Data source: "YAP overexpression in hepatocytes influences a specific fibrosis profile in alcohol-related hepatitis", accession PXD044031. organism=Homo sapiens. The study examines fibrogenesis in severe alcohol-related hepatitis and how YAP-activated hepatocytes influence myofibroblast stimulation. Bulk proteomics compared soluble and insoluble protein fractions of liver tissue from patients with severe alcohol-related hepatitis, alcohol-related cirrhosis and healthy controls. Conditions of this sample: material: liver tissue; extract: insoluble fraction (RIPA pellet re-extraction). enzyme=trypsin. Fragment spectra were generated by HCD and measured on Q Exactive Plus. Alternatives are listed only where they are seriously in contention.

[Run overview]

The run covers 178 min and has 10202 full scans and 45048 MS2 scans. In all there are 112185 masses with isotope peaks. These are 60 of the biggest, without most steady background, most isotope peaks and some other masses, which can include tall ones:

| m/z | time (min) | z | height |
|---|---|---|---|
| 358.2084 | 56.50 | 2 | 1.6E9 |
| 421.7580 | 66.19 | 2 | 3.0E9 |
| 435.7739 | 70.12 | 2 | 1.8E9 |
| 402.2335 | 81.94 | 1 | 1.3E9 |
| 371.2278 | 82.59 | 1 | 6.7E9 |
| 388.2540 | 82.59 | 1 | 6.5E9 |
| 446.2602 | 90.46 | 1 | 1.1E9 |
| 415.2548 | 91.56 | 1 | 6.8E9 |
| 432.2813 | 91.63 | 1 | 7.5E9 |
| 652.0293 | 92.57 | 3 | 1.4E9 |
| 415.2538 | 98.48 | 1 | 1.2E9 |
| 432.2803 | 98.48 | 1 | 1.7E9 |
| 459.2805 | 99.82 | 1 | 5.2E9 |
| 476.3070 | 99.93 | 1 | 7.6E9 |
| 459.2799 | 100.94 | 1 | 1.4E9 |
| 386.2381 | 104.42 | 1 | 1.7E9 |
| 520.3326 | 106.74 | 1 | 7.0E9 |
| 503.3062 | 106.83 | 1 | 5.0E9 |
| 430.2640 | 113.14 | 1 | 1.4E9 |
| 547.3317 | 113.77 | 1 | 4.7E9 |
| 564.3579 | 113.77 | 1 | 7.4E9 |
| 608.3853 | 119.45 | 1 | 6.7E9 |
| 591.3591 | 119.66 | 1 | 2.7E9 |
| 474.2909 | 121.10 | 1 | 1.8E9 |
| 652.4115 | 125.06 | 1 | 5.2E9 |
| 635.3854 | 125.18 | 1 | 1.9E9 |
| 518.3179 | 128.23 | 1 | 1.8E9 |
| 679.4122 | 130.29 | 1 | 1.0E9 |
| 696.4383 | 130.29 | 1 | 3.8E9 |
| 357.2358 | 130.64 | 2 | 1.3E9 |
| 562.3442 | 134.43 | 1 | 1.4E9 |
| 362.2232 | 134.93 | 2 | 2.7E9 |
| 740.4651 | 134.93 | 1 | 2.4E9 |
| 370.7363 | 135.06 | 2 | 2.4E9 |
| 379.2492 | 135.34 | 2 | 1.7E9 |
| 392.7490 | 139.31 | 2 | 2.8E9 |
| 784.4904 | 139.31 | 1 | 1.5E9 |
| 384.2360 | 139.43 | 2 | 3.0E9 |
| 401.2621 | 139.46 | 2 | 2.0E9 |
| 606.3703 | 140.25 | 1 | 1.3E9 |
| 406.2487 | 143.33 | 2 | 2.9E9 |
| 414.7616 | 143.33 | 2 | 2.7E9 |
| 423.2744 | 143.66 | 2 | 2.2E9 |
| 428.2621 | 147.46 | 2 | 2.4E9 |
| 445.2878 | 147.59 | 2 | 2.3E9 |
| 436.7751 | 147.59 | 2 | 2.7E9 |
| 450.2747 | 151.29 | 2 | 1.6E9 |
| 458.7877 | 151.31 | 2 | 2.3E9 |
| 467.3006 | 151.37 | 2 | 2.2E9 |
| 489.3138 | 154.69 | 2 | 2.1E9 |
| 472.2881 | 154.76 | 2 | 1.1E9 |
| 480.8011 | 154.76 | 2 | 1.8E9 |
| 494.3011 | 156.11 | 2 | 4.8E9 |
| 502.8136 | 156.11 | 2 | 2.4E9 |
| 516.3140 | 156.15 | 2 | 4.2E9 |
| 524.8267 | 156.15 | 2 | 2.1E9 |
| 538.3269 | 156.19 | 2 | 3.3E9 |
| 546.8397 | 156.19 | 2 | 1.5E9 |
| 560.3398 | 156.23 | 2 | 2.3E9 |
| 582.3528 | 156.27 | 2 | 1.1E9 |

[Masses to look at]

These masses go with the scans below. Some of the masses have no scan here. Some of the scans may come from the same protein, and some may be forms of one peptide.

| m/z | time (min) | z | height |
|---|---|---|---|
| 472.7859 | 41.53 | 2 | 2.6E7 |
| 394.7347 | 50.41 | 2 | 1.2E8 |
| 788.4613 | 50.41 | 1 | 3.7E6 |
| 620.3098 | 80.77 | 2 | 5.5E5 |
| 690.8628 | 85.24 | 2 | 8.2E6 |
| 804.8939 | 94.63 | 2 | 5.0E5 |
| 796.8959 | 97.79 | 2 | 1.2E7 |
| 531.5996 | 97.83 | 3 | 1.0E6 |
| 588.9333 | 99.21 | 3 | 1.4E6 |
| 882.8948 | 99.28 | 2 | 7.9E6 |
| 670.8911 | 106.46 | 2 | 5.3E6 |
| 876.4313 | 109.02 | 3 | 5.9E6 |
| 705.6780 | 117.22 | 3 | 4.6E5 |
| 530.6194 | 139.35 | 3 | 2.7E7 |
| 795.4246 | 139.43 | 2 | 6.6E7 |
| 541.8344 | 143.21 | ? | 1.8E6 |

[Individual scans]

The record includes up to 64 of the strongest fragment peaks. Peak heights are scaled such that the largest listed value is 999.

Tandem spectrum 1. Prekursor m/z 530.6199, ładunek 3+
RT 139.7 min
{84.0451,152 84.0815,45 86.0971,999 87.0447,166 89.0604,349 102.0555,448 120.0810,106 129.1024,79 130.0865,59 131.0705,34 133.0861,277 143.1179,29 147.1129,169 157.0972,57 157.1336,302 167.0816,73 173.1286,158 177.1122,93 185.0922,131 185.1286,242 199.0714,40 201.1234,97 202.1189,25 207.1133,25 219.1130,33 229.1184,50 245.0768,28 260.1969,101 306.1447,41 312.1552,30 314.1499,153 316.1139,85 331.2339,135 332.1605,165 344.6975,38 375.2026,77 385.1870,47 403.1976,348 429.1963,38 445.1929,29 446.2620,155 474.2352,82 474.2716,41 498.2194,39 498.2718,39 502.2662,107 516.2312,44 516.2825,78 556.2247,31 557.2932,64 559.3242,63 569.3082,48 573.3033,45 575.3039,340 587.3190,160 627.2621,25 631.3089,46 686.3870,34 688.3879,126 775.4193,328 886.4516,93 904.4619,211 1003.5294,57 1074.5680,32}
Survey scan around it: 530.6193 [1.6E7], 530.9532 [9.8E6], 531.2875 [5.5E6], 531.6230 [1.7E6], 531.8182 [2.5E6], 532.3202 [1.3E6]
ID: IAPSFAVESIEDALK, probability 99%
Peaks accounted for:
  147.1129 y1
  260.1969 y2
  331.2339 y3
  446.2620 y4
  575.3039 y5
  688.3879 y6
  344.6975 y6^2
  775.4193 y7
  904.4619 y8
  1003.5294 y9
  502.2662 y9^2
  1074.5680 y10
  185.1286 b2
  516.2825 b5
  587.3190 b6
  686.3870 b7
  129.1024 y1-H2O
  130.0865 y1-NH3
  557.2932 y5-H2O
  886.4516 y8-H2O
  498.2718 b5-H2O
  569.3082 b6-H2O
  157.1336 a2
  559.3242 a6
  157.0972 int(PS-CO)
  167.0816 int(PS-H2O)
  173.1286 int(SI-CO)
  185.0922 int(PS)
  201.1234 int(SI)
  219.1130 int(FA)
  229.1184 int(VE)
  245.0768 int(ED)
  306.1447 int(SFA)
  314.1499 int(PSF-H2O)
  316.1139 int(EDA)
  332.1605 int(PSF)
  403.1976 int(APSF)
  429.1963 int(IEDA)
  445.1929 int(SIED)
  631.3089 int(PSFAVE)
  84.0451 imm E-H2O
  84.0815 imm K-NH3
  86.0971 imm L/I
  102.0555 imm E
  120.0810 imm F

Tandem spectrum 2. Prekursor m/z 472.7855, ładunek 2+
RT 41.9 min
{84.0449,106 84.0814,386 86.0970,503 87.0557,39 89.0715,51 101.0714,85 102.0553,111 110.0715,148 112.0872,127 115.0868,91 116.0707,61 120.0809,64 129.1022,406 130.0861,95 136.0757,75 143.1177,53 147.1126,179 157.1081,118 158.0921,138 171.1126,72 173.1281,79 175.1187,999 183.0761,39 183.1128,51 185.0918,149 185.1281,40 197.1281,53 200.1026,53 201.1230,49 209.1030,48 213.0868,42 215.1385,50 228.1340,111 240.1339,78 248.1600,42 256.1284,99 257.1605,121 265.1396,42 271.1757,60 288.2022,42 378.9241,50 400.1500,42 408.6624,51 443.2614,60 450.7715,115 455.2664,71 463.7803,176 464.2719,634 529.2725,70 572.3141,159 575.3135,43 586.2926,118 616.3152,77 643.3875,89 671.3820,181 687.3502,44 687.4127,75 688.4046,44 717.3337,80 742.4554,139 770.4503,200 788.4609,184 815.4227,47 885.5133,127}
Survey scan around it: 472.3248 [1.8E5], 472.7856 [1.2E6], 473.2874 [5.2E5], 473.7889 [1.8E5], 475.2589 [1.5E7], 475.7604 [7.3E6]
ID: RTSINVVR, probability 99%
Peaks accounted for:
  175.1187 y1
  687.4127 y6
  788.4609 y7
  572.3141 b5
  671.3820 b6
  770.4503 b7
  157.1081 y1-H2O
  158.0921 y1-NH3
  257.1605 y2-NH3
  643.3875 a6
  742.4554 a7
  463.7803 prec-H2O^2
  464.2719 prec-NH3^2
  173.1281 int(SI-CO)
  183.1128 int(SI-H2O)
  201.1230 int(SI)
  228.1340 int(IN)
  86.0970 imm L/I
  87.0557 imm N
  112.0872 imm R-NH3

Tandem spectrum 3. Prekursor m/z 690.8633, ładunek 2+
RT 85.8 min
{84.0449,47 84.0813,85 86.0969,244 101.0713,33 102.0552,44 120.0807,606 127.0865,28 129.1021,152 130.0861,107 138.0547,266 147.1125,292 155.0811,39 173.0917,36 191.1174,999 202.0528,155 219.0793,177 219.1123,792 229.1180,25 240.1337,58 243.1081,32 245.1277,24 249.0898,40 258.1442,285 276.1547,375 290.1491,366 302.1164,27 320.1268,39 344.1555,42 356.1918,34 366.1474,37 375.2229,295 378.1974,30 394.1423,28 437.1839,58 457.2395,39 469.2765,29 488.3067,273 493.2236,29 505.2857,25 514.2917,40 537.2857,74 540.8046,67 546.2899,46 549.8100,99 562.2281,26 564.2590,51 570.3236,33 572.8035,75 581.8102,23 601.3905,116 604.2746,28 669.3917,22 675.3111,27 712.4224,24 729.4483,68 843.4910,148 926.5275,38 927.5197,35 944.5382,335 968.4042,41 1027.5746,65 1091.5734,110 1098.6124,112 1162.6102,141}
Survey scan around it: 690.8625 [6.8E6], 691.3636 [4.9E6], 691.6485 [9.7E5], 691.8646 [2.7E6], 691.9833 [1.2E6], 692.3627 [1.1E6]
ID: AFAM[+15.9949]TNQILVEK, probability 99%
Peaks accounted for:
  147.1125 y1
  276.1547 y2
  375.2229 y3
  488.3067 y4
  601.3905 y5
  729.4483 y6
  843.4910 y7
  944.5382 y8
  1091.5734 y9
  546.2899 y9^2
  1162.6102 y10
  581.8102 y10^2
  219.1123 b2
  290.1491 b3
  437.1839 b4
  129.1021 y1-H2O
  130.0861 y1-NH3
  258.1442 y2-H2O
  712.4224 y6-NH3
  926.5275 y8-H2O
  927.5197 y8-NH3
  1027.5746 y9-CH4SO
  514.2917 y9-CH4SO^2
  537.2857 y9-H2O^2
  1098.6124 y10-CH4SO
  549.8100 y10-CH4SO^2
  572.8035 y10-H2O^2
  191.1174 a2
  219.0793 int(AM[+15.9949])
  229.1180 int(VE)
  243.1081 int(NQ)
  249.0898 int(M[+15.9949]T)
  302.1164 int(AM[+15.9949]T-H2O)
  320.1268 int(AM[+15.9949]T)
  344.1555 int(TNQ)
  356.1918 int(NQI)
  366.1474 int(FAM[+15.9949])
  457.2395 int(TNQI)
  469.2765 int(NQIL)
  84.0449 imm E-H2O
  84.0813 imm K-NH3
  86.0969 imm L/I
  101.0713 imm Q
  102.0552 imm E
  120.0807 imm F

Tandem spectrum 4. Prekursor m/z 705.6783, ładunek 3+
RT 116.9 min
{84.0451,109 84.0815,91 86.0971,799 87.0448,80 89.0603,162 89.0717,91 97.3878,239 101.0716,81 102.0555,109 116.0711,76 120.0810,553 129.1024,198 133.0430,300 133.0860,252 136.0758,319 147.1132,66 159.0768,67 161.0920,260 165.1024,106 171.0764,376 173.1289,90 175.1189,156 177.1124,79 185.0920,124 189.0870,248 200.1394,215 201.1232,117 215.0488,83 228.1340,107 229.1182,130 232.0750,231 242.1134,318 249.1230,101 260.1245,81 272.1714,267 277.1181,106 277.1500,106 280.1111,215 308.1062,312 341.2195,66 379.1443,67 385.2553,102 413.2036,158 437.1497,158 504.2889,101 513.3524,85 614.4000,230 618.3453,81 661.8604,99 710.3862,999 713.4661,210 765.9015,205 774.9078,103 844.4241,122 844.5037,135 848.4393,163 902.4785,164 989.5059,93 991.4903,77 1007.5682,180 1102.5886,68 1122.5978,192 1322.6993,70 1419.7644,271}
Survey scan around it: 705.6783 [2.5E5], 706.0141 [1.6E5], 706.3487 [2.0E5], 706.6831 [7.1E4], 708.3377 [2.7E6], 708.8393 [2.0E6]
ID: TSAC[+57.0215]FEPSLDYMVTKIPR, probability 99%
Peaks accounted for:
  175.1189 y1
  272.1714 y2
  385.2553 y3
  513.3524 y4
  614.4000 y5
  713.4661 y6
  844.5037 y7
  1007.5682 y8
  504.2889 y8^2
  1122.5978 y9
  618.3453 y10^2
  661.8604 y11^2
  1419.7644 y12
  710.3862 y12^2
  774.9078 y13^2
  848.4393 y14^2
  189.0870 b2
  260.1245 b3
  765.9015 y13-H2O^2
  171.0764 b2-H2O
  242.1134 b3-H2O
  161.0920 a2
  159.0768 int(SA)
  173.1289 int(SL-CO)
  185.0920 int(PS)
  201.1232 int(SL)
  229.1182 int(LD)
  232.0750 int(AC[+57.0215])
  249.1230 int(FE-CO)
  277.1181 int(FE)
  280.1111 int(C[+57.0215]F-CO)
  308.1062 int(C[+57.0215]F)
  379.1443 int(AC[+57.0215]F)
  413.2036 int(PSLD)
  437.1497 int(C[+57.0215]FE)
  84.0451 imm E-H2O
  84.0815 imm K-NH3
  86.0971 imm L/I
  102.0555 imm E
  120.0810 imm F
  133.0430 imm C(cam)
  136.0758 imm Y

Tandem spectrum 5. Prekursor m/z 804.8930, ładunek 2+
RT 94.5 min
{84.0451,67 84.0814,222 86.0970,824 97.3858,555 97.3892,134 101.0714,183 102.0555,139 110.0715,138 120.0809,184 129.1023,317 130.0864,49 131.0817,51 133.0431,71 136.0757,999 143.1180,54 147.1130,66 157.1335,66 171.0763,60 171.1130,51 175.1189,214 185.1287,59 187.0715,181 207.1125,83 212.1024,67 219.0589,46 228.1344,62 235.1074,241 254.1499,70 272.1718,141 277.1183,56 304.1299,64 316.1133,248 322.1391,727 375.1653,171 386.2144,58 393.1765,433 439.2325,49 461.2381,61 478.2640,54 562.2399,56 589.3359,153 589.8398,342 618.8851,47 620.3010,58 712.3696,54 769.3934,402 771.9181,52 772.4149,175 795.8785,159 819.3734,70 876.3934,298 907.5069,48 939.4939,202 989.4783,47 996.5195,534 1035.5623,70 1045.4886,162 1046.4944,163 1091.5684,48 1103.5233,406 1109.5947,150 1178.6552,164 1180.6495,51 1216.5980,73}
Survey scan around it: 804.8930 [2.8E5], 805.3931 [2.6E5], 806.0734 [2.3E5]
ID: SAYALGGLGSGIC[+57.0215]P[+15.9949]NR, probability 70%
Peaks accounted for:
  175.1189 y1
  562.2399 y4
  819.3734 y7
  876.3934 y8
  989.4783 y9
  1046.4944 y10
  1103.5233 y11
  1216.5980 y12
  322.1391 b3
  393.1765 b4
  620.3010 b7
  304.1299 b3-H2O
  375.1653 b4-H2O
  131.0817 a2
  795.8785 prec-H2O^2
  143.1180 int(LG-CO)
  157.1335 int(AL-CO)
  171.1130 int(LG)
  185.1287 int(AL)
  207.1125 int(AY-CO)
  228.1344 int(LGG)
  235.1074 int(AY)
  86.0970 imm L/I
  133.0431 imm C(cam)
  136.0757 imm Y

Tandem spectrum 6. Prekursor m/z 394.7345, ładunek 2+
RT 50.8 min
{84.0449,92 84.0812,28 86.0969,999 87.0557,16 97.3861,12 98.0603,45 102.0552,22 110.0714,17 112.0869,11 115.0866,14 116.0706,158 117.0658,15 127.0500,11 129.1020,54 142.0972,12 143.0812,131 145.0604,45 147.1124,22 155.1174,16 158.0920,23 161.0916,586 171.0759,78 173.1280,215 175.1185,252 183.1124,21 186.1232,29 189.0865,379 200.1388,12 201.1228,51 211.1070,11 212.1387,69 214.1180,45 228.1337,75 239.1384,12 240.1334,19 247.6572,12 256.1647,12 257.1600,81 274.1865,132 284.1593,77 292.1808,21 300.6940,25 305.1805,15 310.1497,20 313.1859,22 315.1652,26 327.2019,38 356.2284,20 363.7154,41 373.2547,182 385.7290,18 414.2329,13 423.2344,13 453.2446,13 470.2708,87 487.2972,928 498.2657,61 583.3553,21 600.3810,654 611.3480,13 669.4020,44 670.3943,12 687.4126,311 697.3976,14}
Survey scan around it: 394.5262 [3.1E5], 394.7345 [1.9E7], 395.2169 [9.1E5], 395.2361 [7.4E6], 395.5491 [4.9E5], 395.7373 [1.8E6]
ID: TSINVVR, probability 99%
Peaks accounted for:
  175.1185 y1
  274.1865 y2
  373.2547 y3
  487.2972 y4
  600.3810 y5
  300.6940 y5^2
  687.4126 y6
  189.0865 b2
  158.0920 y1-NH3
  257.1600 y2-NH3
  356.2284 y3-NH3
  470.2708 y4-NH3
  583.3553 y5-NH3
  292.1808 y5-NH3^2
  669.4020 y6-H2O
  171.0759 b2-H2O
  284.1593 b3-H2O
  161.0916 a2
  385.7290 prec-H2O^2
  173.1280 int(SI-CO)
  183.1124 int(SI-H2O)
  186.1232 int(NV-CO)
  200.1388 int(IN-CO)
  201.1228 int(SI)
  214.1180 int(NV)
  228.1337 int(IN)
  313.1859 int(NVV)
  315.1652 int(SIN)
  327.2019 int(INV)
  414.2329 int(SINV)
  86.0969 imm L/I
  87.0557 imm N
  112.0869 imm R-NH3

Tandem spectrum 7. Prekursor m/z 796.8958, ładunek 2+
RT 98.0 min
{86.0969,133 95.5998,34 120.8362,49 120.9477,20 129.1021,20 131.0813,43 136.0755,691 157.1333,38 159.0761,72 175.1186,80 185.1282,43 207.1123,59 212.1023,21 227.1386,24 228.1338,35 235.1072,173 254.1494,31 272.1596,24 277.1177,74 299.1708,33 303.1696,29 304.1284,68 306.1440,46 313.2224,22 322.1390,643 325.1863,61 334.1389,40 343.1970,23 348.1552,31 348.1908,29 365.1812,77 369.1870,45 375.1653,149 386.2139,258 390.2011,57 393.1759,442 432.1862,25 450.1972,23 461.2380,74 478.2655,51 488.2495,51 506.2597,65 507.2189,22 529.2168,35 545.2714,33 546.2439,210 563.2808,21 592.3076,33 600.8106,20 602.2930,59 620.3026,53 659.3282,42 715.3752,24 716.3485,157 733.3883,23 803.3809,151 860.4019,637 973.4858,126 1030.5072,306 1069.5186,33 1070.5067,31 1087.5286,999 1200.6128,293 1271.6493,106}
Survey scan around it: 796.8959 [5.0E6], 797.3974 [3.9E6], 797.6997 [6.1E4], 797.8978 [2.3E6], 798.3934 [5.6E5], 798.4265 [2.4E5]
ID: SAYALGGLGSGIC[+57.0215]PNR, probability 99%
Peaks accounted for:
  175.1186 y1
  386.2139 y3
  546.2439 y4
  659.3282 y5
  716.3485 y6
  803.3809 y7
  860.4019 y8
  973.4858 y9
  1030.5072 y10
  1087.5286 y11
  1200.6128 y12
  600.8106 y12^2
  1271.6493 y13
  159.0761 b2
  322.1390 b3
  393.1759 b4
  506.2597 b5
  563.2808 b6
  620.3026 b7
  733.3883 b8
  369.1870 y3-NH3
  529.2168 y4-NH3
  1069.5186 y11-H2O
  1070.5067 y11-NH3
  304.1284 b3-H2O
  375.1653 b4-H2O
  488.2495 b5-H2O
  545.2714 b6-H2O
  602.2930 b7-H2O
  715.3752 b8-H2O
  131.0813 a2
  365.1812 a4
  478.2655 a5
  592.3076 a7
  157.1333 int(AL-CO)
  185.1282 int(AL)
  207.1123 int(AY-CO)
  212.1023 int(PN)
  228.1338 int(LGG)
  235.1072 int(AY)
  299.1708 int(ALGG)
  306.1440 int(AYA)
  348.1908 int(YAL)
  86.0969 imm L/I
  136.0755 imm Y

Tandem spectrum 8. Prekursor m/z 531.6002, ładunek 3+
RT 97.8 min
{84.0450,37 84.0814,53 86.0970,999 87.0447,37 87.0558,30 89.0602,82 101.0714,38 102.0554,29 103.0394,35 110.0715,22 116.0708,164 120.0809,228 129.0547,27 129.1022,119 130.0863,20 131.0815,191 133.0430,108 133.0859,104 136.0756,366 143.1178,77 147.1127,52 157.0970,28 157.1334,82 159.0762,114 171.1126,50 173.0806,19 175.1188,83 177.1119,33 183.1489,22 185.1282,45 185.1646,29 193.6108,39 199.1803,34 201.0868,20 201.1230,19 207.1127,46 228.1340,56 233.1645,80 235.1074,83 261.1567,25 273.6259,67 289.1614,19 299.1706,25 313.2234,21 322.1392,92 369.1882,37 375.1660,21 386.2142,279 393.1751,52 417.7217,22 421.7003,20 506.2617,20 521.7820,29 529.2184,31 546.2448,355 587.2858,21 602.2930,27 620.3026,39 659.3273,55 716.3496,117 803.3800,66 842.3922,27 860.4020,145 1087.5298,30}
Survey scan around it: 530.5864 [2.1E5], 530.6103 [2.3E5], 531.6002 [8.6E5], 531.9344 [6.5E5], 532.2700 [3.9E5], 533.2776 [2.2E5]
The same neutral mass as scan 7, at another charge and at about the same time. The peaks in common include that scan's y1, y3, y4, y5, y6, y7, y8 and y11.
ID: SAYALGGLGSGIC[+57.0215]PNR, probability 99%
Peaks accounted for:
  175.1188 y1
  289.1614 y2
  386.2142 y3
  193.6108 y3^2
  546.2448 y4
  273.6259 y4^2
  659.3273 y5
  716.3496 y6
  803.3800 y7
  860.4020 y8
  1087.5298 y11
  159.0762 b2
  322.1392 b3
  393.1751 b4
  506.2617 b5
  620.3026 b7
  369.1882 y3-NH3
  529.2184 y4-NH3
  842.3922 y8-H2O
  421.7003 y8-H2O^2
  375.1660 b4-H2O
  602.2930 b7-H2O
  131.0815 a2
  143.1178 int(LG-CO)
  157.1334 int(AL-CO)
  171.1126 int(LG)
  185.1282 int(AL)
  207.1127 int(AY-CO)
  228.1340 int(LGG)
  235.1074 int(AY)
  299.1706 int(ALGG)
  86.0970 imm L/I
  87.0558 imm N
  133.0430 imm C(cam)
  136.0756 imm Y

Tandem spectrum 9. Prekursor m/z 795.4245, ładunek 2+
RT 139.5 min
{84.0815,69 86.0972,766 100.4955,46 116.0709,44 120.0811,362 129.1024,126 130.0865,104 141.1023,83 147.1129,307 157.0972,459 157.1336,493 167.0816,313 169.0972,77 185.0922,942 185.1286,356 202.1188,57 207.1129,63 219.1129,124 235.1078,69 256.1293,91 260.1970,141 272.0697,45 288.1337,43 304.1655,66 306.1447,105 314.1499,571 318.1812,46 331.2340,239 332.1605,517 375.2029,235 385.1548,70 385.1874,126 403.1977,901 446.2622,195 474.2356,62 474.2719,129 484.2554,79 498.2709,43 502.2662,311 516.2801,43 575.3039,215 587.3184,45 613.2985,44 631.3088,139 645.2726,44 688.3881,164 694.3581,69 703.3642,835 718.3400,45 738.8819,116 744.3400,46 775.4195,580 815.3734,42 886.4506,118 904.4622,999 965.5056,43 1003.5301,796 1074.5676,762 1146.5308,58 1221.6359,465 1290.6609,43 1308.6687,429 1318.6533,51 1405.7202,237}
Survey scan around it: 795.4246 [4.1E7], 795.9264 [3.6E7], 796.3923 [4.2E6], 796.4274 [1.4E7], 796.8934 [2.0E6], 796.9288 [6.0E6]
The same neutral mass as scan 1, at another charge and at about the same time. The peaks in common include that scan's y4, y5, y6, y7, y8, y9, y9^2 and y10.
ID: IAPSFAVESIEDALK, probability 99%
Peaks accounted for:
  147.1129 y1
  260.1970 y2
  331.2340 y3
  446.2622 y4
  575.3039 y5
  688.3881 y6
  775.4195 y7
  904.4622 y8
  1003.5301 y9
  502.2662 y9^2
  1074.5676 y10
  1221.6359 y11
  1308.6687 y12
  1405.7202 y13
  703.3642 y13^2
  738.8819 y14^2
  185.1286 b2
  516.2801 b5
  587.3184 b6
  129.1024 y1-H2O
  130.0865 y1-NH3
  886.4506 y8-H2O
  1290.6609 y12-H2O
  694.3581 y13-H2O^2
  498.2709 b5-H2O
  157.1336 a2
  141.1023 int(AP-CO)
  157.0972 int(PS-CO)
  167.0816 int(PS-H2O)
  169.0972 int(AP)
  185.0922 int(PS)
  207.1129 int(SF-CO)
  219.1129 int(FA)
  235.1078 int(SF)
  256.1293 int(APS)
  288.1337 int(SFA-H2O)
  306.1447 int(SFA)
  314.1499 int(PSF-H2O)
  318.1812 int(FAV)
  332.1605 int(PSF)
  403.1977 int(APSF)
  631.3088 int(PSFAVE)
  84.0815 imm K-NH3
  86.0972 imm L/I
  120.0811 imm F

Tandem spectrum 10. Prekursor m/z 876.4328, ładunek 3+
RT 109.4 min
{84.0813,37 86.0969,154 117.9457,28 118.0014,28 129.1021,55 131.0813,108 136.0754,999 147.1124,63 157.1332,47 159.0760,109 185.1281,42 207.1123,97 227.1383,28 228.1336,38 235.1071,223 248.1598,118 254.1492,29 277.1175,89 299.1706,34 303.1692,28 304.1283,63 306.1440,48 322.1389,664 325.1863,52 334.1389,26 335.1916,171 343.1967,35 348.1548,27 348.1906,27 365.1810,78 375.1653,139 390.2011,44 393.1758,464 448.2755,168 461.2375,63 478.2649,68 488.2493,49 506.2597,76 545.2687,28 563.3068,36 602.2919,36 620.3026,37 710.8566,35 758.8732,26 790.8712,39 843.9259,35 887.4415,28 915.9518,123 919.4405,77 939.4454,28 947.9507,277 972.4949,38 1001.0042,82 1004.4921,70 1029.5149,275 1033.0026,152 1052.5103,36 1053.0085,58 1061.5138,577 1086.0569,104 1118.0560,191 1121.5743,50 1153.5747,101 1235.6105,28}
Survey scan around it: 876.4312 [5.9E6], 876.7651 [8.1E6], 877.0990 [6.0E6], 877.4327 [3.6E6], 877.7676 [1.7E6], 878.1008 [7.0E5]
Relative to scan 8, this peptide measures about 1034.50 Da heavier. The peaks in common include that scan's b2, b3, b4, b5 and b7. Shifted by that mass, divided by the ion's charge: scan 8's y3^2 to 710.8566 (y12^2 here), y4^2 to 790.8712 (y13^2 here).
ID: SAYALGGLGSGIC[+57.0215]PNRETLM[+15.9949]DLSTK, probability 99%
Peaks accounted for:
  147.1124 y1
  248.1598 y2
  335.1916 y3
  448.2755 y4
  563.3068 y5
  710.8566 y12^2
  790.8712 y13^2
  919.4405 y16^2
  947.9507 y17^2
  1004.4921 y18^2
  1061.5138 y20^2
  1118.0560 y21^2
  1153.5747 y22^2
  159.0760 b2
  322.1389 b3
  393.1758 b4
  506.2597 b5
  620.3026 b7
  1033.0026 b20^2
  129.1021 y1-H2O
  758.8732 y13-CH4SO^2
  887.4415 y16-CH4SO^2
  915.9518 y17-CH4SO^2
  939.4454 y17-NH3^2
  972.4949 y18-CH4SO^2
  1029.5149 y20-CH4SO^2
  1052.5103 y20-H2O^2
  1053.0085 y20-NH3^2
  1086.0569 y21-CH4SO^2
  1121.5743 y22-CH4SO^2
  304.1283 b3-H2O
  375.1653 b4-H2O
  488.2493 b5-H2O
  545.2687 b6-H2O
  602.2919 b7-H2O
  131.0813 a2
  365.1810 a4
  478.2649 a5
  157.1332 int(AL-CO)
  185.1281 int(AL)
  207.1123 int(AY-CO)
  228.1336 int(LGG)
  235.1071 int(AY)
  299.1706 int(ALGG)
  306.1440 int(AYA)
  348.1906 int(YAL)
  84.0813 imm K-NH3
  86.0969 imm L/I
  136.0754 imm Y

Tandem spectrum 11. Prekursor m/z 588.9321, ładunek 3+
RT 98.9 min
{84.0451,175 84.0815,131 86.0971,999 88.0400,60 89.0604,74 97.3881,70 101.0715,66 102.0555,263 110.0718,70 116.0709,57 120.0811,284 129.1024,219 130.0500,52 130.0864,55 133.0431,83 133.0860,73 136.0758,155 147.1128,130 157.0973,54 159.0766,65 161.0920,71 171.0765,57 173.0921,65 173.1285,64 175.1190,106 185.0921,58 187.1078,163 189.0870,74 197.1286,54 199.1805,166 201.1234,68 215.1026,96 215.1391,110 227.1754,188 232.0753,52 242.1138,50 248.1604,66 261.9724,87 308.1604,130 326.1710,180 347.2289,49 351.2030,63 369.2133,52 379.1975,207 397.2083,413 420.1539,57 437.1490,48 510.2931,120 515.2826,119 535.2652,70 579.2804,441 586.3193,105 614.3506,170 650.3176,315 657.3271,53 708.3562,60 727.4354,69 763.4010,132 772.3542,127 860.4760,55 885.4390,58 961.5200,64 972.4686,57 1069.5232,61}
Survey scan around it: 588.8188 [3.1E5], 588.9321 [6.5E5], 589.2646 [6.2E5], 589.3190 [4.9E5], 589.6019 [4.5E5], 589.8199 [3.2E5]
Against scan 4, the neutral mass is about 350.24 Da lighter. Shared peaks include that scan's b2. Moved by the same mass, divided by the ion's charge: that scan's y8 to 657.3271 (y5 here), y9 to 772.3542 (y6 here), y12 to 1069.5232 (y9 here), y12^2 to 535.2652 (y9^2 here).
ID: TSAC[+57.0215]FEPSLDYM[+15.9949]VTK, probability 99%
Peaks accounted for:
  147.1128 y1
  248.1604 y2
  347.2289 y3
  657.3271 y5
  772.3542 y6
  885.4390 y7
  972.4686 y8
  1069.5232 y9
  535.2652 y9^2
  189.0870 b2
  420.1539 b4
  129.1024 y1-H2O
  130.0864 y1-NH3
  116.0709 y2-NH3^2
  708.3562 y6-CH4SO
  171.0765 b2-H2O
  242.1138 b3-H2O
  161.0920 a2
  437.1490 int(C[+57.0215]FE)
  84.0451 imm E-H2O
  84.0815 imm K-NH3
  86.0971 imm L/I
  88.0400 imm D
  102.0555 imm E
  120.0811 imm F
  133.0431 imm C(cam)
  136.0758 imm Y

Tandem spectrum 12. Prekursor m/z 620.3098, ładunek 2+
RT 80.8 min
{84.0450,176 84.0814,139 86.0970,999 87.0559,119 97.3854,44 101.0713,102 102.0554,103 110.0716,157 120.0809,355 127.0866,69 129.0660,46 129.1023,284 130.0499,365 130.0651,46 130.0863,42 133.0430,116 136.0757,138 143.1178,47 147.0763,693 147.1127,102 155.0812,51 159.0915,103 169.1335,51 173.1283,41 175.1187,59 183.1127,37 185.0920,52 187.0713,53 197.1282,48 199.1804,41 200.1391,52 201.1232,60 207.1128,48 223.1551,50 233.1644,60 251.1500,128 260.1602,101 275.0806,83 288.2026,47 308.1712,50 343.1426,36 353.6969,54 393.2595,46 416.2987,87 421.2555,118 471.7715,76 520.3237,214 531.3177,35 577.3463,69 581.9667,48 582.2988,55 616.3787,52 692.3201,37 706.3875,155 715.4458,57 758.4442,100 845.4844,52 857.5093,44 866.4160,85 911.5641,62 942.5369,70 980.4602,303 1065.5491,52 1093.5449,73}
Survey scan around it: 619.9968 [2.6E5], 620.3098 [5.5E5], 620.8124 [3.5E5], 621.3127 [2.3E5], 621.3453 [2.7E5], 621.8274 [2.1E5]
ID: HLGIVGEC[+57.0215]NIQ, probability 99%
Peaks accounted for:
  147.0763 y1
  260.1602 y2
  251.1500 b2
  308.1712 b3
  421.2555 b4
  520.3237 b5
  577.3463 b6
  706.3875 b7
  353.6969 b7^2
  866.4160 b8
  980.4602 b9
  1093.5449 b10
  129.0660 y1-H2O
  130.0499 y1-NH3
  223.1551 a2
  393.2595 a4
  1065.5491 a10
  187.0713 int(GE)
  275.0806 int(C[+57.0215]N)
  84.0450 imm E-H2O
  86.0970 imm L/I
  87.0559 imm N
  101.0713 imm Q
  102.0554 imm E
  110.0716 imm H
  133.0430 imm C(cam)

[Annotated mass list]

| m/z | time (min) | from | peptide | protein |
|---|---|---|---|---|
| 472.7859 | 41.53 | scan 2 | RTSINVVR | CPS1 |
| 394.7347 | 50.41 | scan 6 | TSINVVR | CPS1 (or a close relative) |
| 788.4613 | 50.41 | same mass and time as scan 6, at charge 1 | TSINVVR | CPS1 (or a close relative) |
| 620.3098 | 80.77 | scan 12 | HLGIVGEC[+57.0215]NIQ | CPS1 |
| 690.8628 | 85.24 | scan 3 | AFAM[+15.9949]TNQILVEK | CPS1 |
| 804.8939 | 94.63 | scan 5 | SAYALGGLGSGIC[+57.0215]P[+15.9949]NR (uncertain) | CPS1, if the peptide is right |
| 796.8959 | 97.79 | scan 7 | SAYALGGLGSGIC[+57.0215]PNR | CPS1 |
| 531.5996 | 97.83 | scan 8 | SAYALGGLGSGIC[+57.0215]PNR | CPS1 |
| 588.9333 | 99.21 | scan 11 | TSAC[+57.0215]FEPSLDYM[+15.9949]VTK | CPS1 |
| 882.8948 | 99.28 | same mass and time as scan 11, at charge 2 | TSAC[+57.0215]FEPSLDYM[+15.9949]VTK | CPS1 |
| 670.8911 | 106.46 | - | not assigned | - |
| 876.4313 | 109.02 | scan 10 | SAYALGGLGSGIC[+57.0215]PNRETLM[+15.9949]DLSTK | CPS1 |
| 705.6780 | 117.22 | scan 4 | TSAC[+57.0215]FEPSLDYMVTKIPR | CPS1 |
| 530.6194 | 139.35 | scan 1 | IAPSFAVESIEDALK | CPS1 |
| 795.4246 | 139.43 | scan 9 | IAPSFAVESIEDALK | CPS1 |
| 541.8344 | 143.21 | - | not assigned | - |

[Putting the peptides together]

- Scans 1, 2, 3, 4, 6, 7, 8, 9, 10, 11 and 12: 9 peptides of Carbamoyl-phosphate synthase [ammonia], mitochondrial (CPS1, P31327). These scans cover residues 561-575, 588-624, 682-700 and 758-775 of its 1500 residues. 1 of the peptides could also come from a close relative. Scan 5 may belong here too.